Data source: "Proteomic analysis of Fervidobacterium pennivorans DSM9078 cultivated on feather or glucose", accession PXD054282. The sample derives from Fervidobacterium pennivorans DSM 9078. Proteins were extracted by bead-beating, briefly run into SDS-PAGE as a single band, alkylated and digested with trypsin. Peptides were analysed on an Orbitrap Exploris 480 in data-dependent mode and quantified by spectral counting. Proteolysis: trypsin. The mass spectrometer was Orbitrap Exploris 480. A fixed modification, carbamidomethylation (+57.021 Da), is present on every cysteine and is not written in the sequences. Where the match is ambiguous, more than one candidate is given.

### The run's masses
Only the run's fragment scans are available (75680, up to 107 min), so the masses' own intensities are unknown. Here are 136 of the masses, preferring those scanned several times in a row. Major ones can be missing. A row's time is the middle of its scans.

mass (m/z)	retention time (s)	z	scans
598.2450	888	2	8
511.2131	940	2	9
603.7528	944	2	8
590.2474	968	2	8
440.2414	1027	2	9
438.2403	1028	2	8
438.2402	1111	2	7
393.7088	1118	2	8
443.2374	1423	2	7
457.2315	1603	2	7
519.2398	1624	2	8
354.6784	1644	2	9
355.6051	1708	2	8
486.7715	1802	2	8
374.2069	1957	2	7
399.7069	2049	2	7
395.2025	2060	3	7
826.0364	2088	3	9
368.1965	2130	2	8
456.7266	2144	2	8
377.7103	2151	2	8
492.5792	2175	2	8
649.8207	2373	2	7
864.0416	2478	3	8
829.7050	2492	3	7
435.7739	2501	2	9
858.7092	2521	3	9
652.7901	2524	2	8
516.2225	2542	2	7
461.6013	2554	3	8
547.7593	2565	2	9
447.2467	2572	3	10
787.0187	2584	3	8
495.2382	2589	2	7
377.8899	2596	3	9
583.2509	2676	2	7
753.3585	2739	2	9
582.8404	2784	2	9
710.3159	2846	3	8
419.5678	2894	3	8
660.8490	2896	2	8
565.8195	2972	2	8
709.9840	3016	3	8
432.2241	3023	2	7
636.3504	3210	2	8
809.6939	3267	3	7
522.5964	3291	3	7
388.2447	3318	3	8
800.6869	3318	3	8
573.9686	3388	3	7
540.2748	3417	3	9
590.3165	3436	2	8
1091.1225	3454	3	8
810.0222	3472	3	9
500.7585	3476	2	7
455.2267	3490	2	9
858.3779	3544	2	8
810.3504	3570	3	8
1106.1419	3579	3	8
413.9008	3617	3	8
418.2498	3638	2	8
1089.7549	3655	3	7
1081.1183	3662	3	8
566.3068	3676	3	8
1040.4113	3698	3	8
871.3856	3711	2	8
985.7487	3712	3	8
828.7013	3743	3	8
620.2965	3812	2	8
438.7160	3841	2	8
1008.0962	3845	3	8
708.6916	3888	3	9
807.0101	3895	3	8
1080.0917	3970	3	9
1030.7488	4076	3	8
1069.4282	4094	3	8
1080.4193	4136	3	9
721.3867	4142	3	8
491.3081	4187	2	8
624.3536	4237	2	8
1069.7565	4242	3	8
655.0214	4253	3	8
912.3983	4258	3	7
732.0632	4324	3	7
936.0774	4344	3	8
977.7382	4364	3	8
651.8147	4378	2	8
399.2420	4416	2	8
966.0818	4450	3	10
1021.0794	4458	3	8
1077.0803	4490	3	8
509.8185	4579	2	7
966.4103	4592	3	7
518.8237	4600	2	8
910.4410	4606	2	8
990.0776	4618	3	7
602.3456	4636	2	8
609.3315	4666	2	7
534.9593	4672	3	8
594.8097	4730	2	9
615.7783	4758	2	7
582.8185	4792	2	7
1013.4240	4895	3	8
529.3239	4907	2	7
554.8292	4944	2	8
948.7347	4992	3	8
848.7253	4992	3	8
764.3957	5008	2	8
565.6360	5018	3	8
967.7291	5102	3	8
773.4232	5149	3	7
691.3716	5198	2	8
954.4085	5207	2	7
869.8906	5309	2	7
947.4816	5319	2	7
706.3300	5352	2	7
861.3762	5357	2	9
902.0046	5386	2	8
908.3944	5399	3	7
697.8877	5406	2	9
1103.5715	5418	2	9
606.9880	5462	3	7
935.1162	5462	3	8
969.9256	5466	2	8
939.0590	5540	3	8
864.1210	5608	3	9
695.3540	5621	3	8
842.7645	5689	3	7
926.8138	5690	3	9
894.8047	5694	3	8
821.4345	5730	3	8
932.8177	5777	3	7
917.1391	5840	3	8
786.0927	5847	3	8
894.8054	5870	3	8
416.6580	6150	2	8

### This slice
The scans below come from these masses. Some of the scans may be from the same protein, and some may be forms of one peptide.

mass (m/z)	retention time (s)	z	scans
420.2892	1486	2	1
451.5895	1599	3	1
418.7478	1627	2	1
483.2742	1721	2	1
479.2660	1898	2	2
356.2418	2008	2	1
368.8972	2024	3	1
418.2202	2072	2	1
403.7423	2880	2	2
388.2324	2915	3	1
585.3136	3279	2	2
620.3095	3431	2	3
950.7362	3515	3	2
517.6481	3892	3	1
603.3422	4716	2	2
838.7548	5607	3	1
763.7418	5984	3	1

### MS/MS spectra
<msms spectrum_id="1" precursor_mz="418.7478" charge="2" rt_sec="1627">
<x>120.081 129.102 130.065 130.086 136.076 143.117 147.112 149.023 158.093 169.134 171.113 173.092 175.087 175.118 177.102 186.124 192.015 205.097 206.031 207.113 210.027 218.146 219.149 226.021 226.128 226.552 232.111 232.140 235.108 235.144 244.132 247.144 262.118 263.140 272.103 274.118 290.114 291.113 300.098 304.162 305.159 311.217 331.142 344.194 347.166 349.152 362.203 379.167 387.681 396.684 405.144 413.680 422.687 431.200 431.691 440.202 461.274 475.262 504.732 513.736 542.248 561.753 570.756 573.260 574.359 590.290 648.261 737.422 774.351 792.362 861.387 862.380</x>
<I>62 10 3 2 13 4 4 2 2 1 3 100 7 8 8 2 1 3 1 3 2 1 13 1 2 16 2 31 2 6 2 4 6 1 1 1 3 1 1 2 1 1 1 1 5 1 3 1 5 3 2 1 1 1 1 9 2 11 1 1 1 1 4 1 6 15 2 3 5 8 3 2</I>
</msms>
Explained peaks:
mz,ion
136.076,immonium Y
129.102,y1-H2O
235.144,a2
574.359,y5
147.112,y1
737.422,y6
362.203,y3
130.086,y1-NH3
461.274,y4
263.140,b2
344.194,y3-H2O
Sequence: VYIVNTK
Match probability: 90%

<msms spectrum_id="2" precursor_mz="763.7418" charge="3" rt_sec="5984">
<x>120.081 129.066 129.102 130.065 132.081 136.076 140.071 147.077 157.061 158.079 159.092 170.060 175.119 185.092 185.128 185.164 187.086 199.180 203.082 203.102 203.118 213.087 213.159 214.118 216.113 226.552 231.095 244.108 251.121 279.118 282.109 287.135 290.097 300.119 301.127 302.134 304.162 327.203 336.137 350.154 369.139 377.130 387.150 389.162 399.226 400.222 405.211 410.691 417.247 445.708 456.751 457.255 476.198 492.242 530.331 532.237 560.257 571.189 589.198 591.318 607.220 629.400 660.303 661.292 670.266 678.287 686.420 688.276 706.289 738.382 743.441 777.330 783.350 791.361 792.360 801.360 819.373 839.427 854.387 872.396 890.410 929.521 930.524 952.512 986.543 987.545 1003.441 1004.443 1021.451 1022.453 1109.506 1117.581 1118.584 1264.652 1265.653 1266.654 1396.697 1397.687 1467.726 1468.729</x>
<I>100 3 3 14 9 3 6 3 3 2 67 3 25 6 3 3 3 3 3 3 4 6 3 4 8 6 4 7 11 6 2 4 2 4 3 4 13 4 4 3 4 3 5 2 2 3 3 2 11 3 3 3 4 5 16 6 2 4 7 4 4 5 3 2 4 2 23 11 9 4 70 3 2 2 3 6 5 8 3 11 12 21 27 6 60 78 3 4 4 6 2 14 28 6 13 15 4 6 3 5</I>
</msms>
Explained peaks:
mz,ion
120.081,immonium F
839.427,y8
952.512,y9
492.242,y5
738.382,y7
591.318,y6
136.076,immonium Y
405.211,y4
129.102,y1-H2O
1109.506,b10
Sequence: LSFTEPGVYDLIITFVSGNSK selected as M+2
Match probability: 50%

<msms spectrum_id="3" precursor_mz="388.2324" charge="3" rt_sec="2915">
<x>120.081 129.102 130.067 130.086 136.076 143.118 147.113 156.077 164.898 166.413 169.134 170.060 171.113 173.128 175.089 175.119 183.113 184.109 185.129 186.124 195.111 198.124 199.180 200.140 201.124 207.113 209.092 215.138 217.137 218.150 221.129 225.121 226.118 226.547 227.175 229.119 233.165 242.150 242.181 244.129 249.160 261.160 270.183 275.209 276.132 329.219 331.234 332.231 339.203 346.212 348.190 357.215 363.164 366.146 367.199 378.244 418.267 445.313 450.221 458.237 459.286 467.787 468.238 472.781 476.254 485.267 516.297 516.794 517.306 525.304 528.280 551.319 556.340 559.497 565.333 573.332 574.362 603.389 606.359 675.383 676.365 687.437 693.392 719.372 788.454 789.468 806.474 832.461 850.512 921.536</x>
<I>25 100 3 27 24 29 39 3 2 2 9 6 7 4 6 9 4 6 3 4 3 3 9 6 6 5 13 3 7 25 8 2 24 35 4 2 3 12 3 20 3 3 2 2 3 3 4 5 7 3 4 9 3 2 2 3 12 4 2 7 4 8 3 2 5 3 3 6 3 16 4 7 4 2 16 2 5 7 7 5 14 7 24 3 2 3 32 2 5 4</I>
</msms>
Explained peaks:
mz,ion
129.102,y1-H2O
147.113,y1
806.474,y7
130.086,y1-NH3
218.150,y2
120.081,immonium F
693.392,y6
565.333,y5
525.304,y9²⁺
676.365,y6-NH3
418.267,y4
357.215,b3
467.787,y8²⁺
339.203,b3-H2O
200.140,y2-H2O
201.124,a2
516.794,y9-NH3²⁺
675.383,y6-H2O
476.254,internal-IQFS
331.234,y3
348.190,internal-FSI
329.219,a3
516.297,y9-H2O²⁺
363.164,internal-QFS
788.454,y7-H2O
832.461,b7
229.119,b2
Sequence: IDKIQFSIAK
Match probability: 99%
Likely also present: IMAYIEIGKK/3 at m/z 389.23, with y2 275.209, y3 332.231, y4 445.313, y6 687.437, y8 921.536

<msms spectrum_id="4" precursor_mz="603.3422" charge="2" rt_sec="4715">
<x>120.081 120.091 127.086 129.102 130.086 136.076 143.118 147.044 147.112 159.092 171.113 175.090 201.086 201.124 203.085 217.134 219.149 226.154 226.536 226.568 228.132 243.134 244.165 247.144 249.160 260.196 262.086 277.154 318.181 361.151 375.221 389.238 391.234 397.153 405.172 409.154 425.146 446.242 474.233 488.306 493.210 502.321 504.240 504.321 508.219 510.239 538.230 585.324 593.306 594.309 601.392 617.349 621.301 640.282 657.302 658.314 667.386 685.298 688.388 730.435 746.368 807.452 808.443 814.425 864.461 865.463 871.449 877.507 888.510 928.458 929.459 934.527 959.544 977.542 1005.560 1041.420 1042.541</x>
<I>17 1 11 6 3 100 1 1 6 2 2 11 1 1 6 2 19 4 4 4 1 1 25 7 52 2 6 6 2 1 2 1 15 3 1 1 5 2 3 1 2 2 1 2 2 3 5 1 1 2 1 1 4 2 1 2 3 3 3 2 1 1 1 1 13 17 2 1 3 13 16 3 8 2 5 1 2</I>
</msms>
Explained peaks:
mz,ion
219.149,a2
120.081,immonium F
959.544,y9
247.144,b2
147.112,y1
129.102,y1-H2O
888.510,y8
688.388,y6
130.086,y1-NH3
375.221,y3
318.181,b3
617.349,y5
488.306,y4
Sequence: FVASIAELVEK
Match probability: 99%
Likely also present: YLGGM[Oxidation]YIFPK/2 at m/z 602.81, with y2 244.165, b2 277.154, y3 391.234, y4 504.321, b5 538.230, y8 928.458

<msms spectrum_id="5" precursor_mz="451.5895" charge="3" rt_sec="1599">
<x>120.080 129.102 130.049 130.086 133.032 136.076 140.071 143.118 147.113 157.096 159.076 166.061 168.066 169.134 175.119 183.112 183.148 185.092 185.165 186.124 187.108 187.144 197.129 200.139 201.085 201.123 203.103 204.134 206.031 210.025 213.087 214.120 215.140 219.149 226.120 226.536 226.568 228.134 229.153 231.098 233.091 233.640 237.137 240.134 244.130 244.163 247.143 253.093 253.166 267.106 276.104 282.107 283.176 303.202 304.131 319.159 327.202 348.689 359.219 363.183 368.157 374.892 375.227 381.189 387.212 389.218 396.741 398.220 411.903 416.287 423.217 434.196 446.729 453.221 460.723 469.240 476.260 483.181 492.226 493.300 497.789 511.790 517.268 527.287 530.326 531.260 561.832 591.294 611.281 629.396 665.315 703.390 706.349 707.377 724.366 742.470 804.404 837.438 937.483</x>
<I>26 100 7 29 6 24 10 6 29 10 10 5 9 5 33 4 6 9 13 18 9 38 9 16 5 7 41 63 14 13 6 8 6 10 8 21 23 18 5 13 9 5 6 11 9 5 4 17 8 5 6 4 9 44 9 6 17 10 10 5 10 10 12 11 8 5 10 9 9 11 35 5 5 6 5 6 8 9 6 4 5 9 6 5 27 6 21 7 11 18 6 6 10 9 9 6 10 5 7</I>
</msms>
Explained peaks:
mz,ion
129.102,y1-H2O
204.134,y2
303.202,y3
203.103,a2
130.086,y1-NH3
147.113,y1
530.326,y5
561.832,y10²⁺
629.396,y6
186.124,y2-H2O
327.202,internal-LVN
231.098,b2
375.227,y10³⁺ iso1
381.189,internal-HDK
416.287,y4
611.281,b5
706.349,b6-H2O
374.892,y10³⁺
368.157,b3
483.181,b4
187.108,y2-NH3
233.091,b4-H2O²⁺
724.366,b6
937.483,b8
213.087,b2-H2O
469.240,b8²⁺
742.470,y7
517.268,b9-NH3²⁺
460.723,b8-NH3²⁺
493.300,y9²⁺
Sequence: TEHDKLVNIVGK
Match probability: 99%

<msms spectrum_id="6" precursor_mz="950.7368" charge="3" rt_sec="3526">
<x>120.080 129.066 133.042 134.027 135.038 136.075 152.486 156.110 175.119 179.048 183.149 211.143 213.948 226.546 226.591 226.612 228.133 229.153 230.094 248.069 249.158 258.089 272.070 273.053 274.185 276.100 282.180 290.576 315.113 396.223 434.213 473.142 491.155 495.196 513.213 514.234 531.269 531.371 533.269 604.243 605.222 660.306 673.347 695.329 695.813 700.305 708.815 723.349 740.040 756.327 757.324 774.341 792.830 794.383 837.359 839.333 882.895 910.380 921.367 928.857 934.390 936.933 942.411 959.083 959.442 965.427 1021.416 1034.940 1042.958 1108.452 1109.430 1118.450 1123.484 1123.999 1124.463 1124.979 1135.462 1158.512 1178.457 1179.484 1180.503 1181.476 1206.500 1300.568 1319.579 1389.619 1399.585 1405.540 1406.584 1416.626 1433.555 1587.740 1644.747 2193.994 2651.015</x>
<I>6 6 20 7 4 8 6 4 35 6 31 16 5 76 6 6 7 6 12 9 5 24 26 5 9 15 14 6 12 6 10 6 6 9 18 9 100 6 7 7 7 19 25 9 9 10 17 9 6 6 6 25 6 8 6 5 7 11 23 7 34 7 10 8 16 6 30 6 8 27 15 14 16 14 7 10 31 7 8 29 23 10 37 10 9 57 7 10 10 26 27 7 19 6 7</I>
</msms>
Explained peaks: none
Sequence: none found

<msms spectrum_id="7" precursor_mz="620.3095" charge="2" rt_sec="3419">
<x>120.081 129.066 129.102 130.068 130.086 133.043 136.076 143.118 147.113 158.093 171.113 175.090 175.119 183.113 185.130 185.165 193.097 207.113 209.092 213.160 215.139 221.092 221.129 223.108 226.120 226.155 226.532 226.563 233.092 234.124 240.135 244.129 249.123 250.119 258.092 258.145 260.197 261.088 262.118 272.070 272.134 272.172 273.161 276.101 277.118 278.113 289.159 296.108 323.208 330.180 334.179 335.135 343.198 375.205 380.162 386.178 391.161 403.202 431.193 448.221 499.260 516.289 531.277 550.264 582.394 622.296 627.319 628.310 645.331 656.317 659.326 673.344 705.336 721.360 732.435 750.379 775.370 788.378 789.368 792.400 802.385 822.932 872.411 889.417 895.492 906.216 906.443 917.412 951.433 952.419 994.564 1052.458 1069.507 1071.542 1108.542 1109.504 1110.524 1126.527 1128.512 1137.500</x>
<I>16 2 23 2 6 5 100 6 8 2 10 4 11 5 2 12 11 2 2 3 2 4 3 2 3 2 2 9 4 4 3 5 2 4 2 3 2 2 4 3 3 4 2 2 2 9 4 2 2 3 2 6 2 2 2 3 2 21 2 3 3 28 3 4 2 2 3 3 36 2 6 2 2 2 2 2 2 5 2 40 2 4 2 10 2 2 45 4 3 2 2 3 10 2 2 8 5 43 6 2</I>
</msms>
Explained peaks:
mz,ion
136.076,immonium Y
906.443,y7
1126.527,y9
792.400,y6
645.331,y5
516.289,y4
403.202,y3
120.081,immonium F
175.119,y1
193.097,internal-GY-CO
1069.507,y8
171.113,b2
889.417,y7-NH3
278.113,internal-YN
1109.504,y9-NH3
143.118,a2
335.135,internal-GYN
289.159,y2
234.124,internal-NF-CO
250.119,internal-YN-CO
221.092,internal-GY
262.118,internal-NF
386.178,y3-NH3
272.134,y2-NH3
499.260,y4-NH3
448.221,b4
627.319,y5-H2O
628.310,y5-NH3
334.179,b3
249.123,internal-FE-CO
775.370,y6-NH3
391.161,internal-NFE
158.093,y1-NH3
431.193,b4-NH3
277.118,internal-FE
Sequence: IGYNFEINNR
Match probability: 99%

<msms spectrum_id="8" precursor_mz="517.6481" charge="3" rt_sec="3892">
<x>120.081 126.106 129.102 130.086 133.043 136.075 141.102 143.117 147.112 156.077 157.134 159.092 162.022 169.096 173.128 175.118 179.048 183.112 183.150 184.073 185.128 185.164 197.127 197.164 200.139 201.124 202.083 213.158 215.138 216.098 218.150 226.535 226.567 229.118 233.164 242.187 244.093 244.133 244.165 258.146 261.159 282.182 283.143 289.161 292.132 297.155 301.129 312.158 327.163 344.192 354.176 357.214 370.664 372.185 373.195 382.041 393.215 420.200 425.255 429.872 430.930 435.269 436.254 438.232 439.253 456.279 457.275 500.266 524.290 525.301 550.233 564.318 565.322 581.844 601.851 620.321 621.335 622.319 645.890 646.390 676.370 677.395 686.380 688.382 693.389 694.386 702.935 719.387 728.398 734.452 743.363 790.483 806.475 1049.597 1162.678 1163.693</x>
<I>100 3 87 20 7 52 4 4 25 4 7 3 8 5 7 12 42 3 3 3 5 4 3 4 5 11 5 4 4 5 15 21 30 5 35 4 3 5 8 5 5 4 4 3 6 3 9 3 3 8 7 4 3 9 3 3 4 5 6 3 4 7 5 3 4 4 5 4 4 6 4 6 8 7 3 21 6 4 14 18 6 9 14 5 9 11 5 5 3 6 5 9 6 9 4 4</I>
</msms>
Relative to scan 3, this peptide measures about 388.25 Da heavier. The peaks in common include scan 3's y1, y2, y6, y7 and y9²⁺.
Explained peaks:
mz,ion
120.081,immonium F
129.102,y1-H2O
233.164,a2
147.112,y1
130.086,y1-NH3
646.390,y11²⁺ iso1
218.150,y2
645.890,y11²⁺
201.124,y2-NH3
693.389,y6
1049.597,y9
581.844,y10²⁺
806.475,y7
676.370,y6-NH3
525.301,y9²⁺
200.139,y2-H2O
261.159,b2
430.930,y11³⁺
1162.678,y10
357.214,internal-KID
601.851,b10-H2O²⁺
Sequence: FLKIDKIQFSIAK
Match probability: 99%

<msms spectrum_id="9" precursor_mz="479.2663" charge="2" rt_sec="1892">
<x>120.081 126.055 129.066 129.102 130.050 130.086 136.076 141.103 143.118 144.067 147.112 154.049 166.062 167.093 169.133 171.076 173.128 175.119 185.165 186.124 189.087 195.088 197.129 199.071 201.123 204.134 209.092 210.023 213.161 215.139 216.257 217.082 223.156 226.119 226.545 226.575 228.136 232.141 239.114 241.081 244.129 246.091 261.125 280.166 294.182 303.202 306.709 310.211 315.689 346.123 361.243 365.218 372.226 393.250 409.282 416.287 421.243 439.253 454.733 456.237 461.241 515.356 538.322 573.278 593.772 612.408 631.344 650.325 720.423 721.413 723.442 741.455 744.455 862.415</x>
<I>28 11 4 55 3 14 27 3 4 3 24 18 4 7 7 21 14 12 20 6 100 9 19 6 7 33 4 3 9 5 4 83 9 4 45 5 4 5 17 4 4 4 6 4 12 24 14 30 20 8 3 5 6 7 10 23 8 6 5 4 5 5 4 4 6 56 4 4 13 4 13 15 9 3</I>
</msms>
Explained peaks:
mz,ion
189.087,a2
217.082,b2
612.408,y6
129.102,y1-H2O
204.134,y2
310.211,internal-PVL
303.202,y3
147.112,y1
416.287,y4
185.165,internal-VL-CO
197.129,internal-PV
741.455,y7
306.709,y6²⁺
130.086,y1-NH3
723.442,y7-H2O
409.282,internal-PVLV
213.161,internal-VL
346.123,b3
169.133,internal-PV-CO
439.253,internal-EPVL
199.071,b2-H2O
186.124,y2-H2O
515.356,y5
Sequence: SEEPVLVGK
Match probability: 99%

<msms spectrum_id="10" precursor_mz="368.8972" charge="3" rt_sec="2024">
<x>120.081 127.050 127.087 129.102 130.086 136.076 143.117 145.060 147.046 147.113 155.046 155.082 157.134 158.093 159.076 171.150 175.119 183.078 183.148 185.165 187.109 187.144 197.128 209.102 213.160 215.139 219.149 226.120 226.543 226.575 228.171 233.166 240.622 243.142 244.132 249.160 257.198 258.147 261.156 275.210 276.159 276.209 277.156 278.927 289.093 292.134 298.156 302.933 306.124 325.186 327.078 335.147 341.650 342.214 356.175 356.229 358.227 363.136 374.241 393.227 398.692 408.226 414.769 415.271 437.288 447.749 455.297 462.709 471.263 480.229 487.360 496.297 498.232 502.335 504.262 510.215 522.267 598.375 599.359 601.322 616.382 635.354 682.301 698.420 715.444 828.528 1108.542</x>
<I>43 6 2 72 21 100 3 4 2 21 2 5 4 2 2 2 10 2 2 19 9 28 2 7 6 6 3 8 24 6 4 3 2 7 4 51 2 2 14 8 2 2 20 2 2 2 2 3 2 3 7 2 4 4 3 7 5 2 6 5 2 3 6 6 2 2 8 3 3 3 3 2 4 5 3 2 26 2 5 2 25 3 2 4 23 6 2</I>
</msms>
Explained peaks:
mz,ion
136.076,immonium Y
129.102,y1-H2O
249.160,a2
616.382,y5
715.444,y6
147.113,y1
130.086,y1-NH3
277.156,b2
185.165,internal-LV-CO
261.156,y2
455.297,internal-LVNK
356.229,y3-H2O
415.271,y7²⁺ iso1
414.769,y7²⁺
213.160,internal-LV
374.241,y3
828.528,y7
599.359,y5-NH3
358.227,y6²⁺
502.335,y4
342.214,internal-VNK
244.132,y2-NH3
698.420,y6-NH3
496.297,y8²⁺
Sequence: IYLVNKINK
Match probability: 99%

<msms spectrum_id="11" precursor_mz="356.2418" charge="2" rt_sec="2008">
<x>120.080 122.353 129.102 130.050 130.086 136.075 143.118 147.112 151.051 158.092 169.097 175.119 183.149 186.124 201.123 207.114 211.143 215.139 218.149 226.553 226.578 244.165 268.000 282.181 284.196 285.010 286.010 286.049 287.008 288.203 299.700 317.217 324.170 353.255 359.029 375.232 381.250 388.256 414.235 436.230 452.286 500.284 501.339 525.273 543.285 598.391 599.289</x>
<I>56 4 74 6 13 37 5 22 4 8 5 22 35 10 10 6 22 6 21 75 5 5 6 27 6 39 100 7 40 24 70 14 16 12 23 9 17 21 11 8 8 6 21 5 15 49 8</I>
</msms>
Explained peaks:
mz,ion
129.102,y1-H2O
299.700,y6²⁺
598.391,y6
183.149,a2
282.181,internal-PLA
211.143,b2
147.112,y1
501.339,y5
218.149,y2
388.256,y4
381.250,internal-PLAV
317.217,y3
130.086,y1-NH3
201.123,y2-NH3
452.286,internal-PLAVA
284.196,internal-LAV
Sequence: IPLAVAK
Match probability: 99%

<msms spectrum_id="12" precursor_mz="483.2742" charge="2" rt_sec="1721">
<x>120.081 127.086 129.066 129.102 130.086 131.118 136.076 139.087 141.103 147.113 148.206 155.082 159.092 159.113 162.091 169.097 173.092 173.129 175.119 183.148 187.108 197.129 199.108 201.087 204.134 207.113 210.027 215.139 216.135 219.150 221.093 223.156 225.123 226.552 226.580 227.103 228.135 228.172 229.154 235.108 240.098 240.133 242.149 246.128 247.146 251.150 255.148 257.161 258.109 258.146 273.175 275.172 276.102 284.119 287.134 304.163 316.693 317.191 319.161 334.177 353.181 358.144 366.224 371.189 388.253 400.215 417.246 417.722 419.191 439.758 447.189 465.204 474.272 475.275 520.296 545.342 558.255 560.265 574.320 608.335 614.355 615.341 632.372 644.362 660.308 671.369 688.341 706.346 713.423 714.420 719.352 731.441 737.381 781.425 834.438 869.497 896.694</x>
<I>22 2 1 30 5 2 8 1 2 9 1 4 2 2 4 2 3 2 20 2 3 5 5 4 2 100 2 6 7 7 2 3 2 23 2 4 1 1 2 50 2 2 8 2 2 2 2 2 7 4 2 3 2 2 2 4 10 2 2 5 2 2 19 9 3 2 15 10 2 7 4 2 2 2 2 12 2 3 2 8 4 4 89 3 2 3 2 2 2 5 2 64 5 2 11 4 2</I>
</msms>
Explained peaks:
mz,ion
207.113,a2
632.372,y5
731.441,y6
235.108,b2
120.081,immonium F
175.119,y1
366.224,y6²⁺
417.246,y3
545.342,y4
316.693,y5²⁺
216.135,internal-SK
219.150,internal-FV-CO
439.758,y7²⁺
714.420,y6-NH3
334.177,b3
615.341,y5-NH3
304.163,y2
187.108,internal-VS
713.423,y6-H2O
169.097,internal-VS-H2O
400.215,y3-NH3
247.146,internal-FV
273.175,y4²⁺
474.272,p-H2O²⁺
159.113,internal-VS-CO
287.134,y2-NH3
Sequence: SFVSKLER
Match probability: 99%

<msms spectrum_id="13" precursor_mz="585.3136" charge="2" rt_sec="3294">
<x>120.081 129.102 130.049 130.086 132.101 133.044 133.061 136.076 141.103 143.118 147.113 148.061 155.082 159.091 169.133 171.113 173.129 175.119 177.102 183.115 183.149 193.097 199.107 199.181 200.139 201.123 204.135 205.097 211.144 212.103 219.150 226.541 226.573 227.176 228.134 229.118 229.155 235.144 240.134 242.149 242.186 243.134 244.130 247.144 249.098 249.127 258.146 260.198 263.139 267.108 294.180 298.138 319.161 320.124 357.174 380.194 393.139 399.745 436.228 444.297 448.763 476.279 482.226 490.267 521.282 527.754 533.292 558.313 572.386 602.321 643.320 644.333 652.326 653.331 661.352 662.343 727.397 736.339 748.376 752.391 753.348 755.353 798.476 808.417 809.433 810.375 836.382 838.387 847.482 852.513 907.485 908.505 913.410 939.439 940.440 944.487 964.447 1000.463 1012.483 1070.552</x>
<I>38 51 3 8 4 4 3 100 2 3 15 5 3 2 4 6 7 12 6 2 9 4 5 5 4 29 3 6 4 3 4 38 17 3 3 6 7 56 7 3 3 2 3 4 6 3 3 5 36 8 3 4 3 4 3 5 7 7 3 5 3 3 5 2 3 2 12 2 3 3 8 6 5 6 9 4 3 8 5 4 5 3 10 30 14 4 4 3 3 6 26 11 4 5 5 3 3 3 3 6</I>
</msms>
Explained peaks:
mz,ion
136.076,immonium Y
235.144,a2
129.102,y1-H2O
120.081,immonium F
263.139,b2
808.417,y7
201.123,internal-SL
907.485,y8
147.113,y1
533.292,y5
661.352,y6
130.086,y1-NH3
173.129,internal-SL-CO
1070.552,y9
219.150,internal-VF-CO
247.144,internal-VF
258.146,y2-H2O
243.134,internal-LE
Sequence: VYVFQGSLEK
Match probability: 98%

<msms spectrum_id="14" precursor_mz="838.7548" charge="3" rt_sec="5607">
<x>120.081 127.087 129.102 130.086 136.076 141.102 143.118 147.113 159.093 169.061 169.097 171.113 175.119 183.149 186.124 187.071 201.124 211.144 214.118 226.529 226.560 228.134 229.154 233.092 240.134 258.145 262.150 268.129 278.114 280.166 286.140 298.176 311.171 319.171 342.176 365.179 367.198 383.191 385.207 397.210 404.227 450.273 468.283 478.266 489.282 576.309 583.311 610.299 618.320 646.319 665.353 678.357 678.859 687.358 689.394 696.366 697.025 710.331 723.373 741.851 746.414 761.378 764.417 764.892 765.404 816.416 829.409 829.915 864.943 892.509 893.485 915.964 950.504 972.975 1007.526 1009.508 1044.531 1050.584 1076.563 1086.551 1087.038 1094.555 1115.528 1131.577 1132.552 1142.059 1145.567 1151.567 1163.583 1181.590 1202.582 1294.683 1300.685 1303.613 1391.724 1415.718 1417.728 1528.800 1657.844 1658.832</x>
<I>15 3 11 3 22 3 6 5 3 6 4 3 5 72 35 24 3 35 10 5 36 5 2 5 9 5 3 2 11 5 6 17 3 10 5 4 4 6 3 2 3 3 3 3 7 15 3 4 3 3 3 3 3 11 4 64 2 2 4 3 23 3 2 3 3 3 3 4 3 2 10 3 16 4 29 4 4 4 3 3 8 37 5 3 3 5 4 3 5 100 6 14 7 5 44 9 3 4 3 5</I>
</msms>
Explained peaks: none
Sequence: no peptide assigned

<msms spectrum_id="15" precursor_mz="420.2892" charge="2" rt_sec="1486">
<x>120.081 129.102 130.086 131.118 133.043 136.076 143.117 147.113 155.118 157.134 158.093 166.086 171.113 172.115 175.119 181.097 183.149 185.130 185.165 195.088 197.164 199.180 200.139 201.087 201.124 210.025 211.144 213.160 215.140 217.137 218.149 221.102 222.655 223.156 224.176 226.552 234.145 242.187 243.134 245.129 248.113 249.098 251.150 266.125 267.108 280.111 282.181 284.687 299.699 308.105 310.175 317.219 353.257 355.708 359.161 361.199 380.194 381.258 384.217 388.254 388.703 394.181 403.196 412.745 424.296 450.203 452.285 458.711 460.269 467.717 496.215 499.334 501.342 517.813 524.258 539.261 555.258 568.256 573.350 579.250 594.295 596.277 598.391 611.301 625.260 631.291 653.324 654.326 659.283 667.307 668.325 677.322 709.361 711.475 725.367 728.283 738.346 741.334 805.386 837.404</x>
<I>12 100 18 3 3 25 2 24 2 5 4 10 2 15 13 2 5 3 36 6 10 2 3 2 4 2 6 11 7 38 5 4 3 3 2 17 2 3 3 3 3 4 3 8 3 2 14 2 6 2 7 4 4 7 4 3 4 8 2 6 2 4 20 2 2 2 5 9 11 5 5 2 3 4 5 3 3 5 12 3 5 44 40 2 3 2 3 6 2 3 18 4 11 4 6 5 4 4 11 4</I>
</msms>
Against scan 11, the neutral mass is about 128.09 Da heavier. Recurring here: that scan's y1, y2, y3, y4, y5, y6 and y6²⁺.
Explained peaks:
mz,ion
129.102,y1-H2O
598.391,y6
147.113,y1
130.086,y1-NH3
299.699,y6²⁺
388.254,y4
218.149,y2
317.219,y3
201.124,y2-NH3
711.475,y7
242.187,b2
501.342,y5
200.139,y2-H2O
224.176,b2-H2O
Sequence: KIPLAVAK
Match probability: 90%

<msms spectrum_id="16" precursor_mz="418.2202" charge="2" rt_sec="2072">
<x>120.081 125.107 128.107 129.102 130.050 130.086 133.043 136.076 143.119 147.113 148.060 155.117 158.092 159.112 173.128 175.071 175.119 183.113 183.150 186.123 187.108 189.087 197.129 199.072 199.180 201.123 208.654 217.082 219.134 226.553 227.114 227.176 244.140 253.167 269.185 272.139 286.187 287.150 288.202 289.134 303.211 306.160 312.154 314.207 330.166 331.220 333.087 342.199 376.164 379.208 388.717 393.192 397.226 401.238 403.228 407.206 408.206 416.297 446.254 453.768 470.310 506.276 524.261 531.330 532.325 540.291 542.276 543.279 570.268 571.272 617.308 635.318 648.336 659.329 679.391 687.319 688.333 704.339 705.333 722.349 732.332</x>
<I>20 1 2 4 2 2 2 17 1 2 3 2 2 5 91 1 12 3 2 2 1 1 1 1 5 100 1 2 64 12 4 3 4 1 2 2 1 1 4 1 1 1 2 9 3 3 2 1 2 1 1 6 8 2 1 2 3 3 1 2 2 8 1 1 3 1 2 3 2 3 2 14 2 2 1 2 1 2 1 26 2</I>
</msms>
Explained peaks:
mz,ion
201.123,b2
173.128,a2
722.349,y6
635.318,y5
175.119,y1
506.276,y4
393.192,y3
183.113,b2-H2O
330.166,b3
704.339,y6-H2O
617.308,y5-H2O
158.092,y1-NH3
217.082,internal-SE
312.154,b3-H2O
376.164,y3-NH3
289.134,y2-NH3
189.087,internal-SE-CO
306.160,y2
199.072,internal-SE-H2O
Sequence: LSELSMR
Match probability: 99%

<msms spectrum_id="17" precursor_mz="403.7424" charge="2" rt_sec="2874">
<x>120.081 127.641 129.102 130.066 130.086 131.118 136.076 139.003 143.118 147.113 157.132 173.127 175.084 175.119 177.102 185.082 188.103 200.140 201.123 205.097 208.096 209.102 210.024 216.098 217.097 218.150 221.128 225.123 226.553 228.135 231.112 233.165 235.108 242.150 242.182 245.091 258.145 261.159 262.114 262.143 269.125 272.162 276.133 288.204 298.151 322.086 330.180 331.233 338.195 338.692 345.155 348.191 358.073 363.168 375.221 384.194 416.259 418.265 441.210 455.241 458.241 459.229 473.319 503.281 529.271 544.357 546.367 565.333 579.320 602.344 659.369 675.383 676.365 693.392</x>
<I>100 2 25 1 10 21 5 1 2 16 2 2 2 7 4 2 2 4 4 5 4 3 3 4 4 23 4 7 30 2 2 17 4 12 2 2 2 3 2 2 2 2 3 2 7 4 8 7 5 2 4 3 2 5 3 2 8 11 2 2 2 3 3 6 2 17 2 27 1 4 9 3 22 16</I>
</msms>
Compared with scan 3, the neutral mass is about 356.21 Da lighter. Shared peaks include that scan's y1, y2, y3, y4, y5 and y6.
Explained peaks:
mz,ion
120.081,immonium F
565.333,y5
129.102,y1-H2O
218.150,y2
676.365,y6-NH3
147.113,y1
693.392,y6
242.150,b2
418.265,y4
130.086,y1-NH3
330.180,internal-FSI-H2O
225.123,b2-NH3
331.233,y3
338.195,y6-H2O²⁺
363.168,internal-QFS
217.097,internal-FS-H2O
201.123,y2-NH3
235.108,internal-FS
200.140,y2-H2O
345.155,internal-QFS-H2O
276.133,internal-QF
675.383,y6-H2O
348.191,internal-FSI
458.241,b4-H2O
272.162,internal-SIA
Sequence: IQFSIAK
Match probability: 99%

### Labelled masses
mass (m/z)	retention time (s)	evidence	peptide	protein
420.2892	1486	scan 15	KIPLAVAK	Uncharacterized protein (H9UAH3)
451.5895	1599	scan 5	TEHDKLVNIVGK	Carbohydrate ABC transporter substrate-binding protein, CUT1 family (H9UAP4)
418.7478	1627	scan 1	VYIVNTK	Uncharacterized protein (H9UAH3)
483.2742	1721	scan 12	SFVSKLER	Uncharacterized protein (H9UAH3)
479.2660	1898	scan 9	SEEPVLVGK	Uncharacterized protein (H9UAH3)
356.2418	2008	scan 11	IPLAVAK	Uncharacterized protein (H9UAH3)
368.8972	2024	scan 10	IYLVNKINK	Uncharacterized protein (H9UAH3)
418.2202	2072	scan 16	LSELSMR	Carbohydrate ABC transporter substrate-binding protein, CUT1 family (H9UAP4)
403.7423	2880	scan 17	IQFSIAK	Uncharacterized protein (H9UAH3)
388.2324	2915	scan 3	IDKIQFSIAK	Uncharacterized protein (H9UAH3)
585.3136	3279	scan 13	VYVFQGSLEK	Carbohydrate ABC transporter substrate-binding protein, CUT1 family (H9UAP4)
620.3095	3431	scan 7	IGYNFEINNR	Uncharacterized protein (H9UAH3)
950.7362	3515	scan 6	unassigned	-
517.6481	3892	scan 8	FLKIDKIQFSIAK	Uncharacterized protein (H9UAH3)
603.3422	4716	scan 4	FVASIAELVEK	Carbohydrate ABC transporter substrate-binding protein, CUT1 family (H9UAP4)
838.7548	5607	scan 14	unassigned	-
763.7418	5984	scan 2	LSFTEPGVYDLIITFVSGNSK selected as M+2 (uncertain)	Uncharacterized protein (H9UAH3), if the peptide is right

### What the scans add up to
- Scans 1, 3, 7, 8, 9, 10, 11, 12, 15 and 17: 10 peptides of Uncharacterized protein (Ferpe_0376, H9UAH3). These scans cover residues 84-90, 292-300, 306-314, 317-339, 349-356 and 381-388 of its 388 residues. Scan 2 may belong here too.
- Scans 4, 5, 13 and 16: 4 peptides of Carbohydrate ABC transporter substrate-binding protein, CUT1 family (Ferpe_0447, H9UAP4). These scans cover residues 33-43, 433-444, 488-494 and 505-514 of its 982 residues.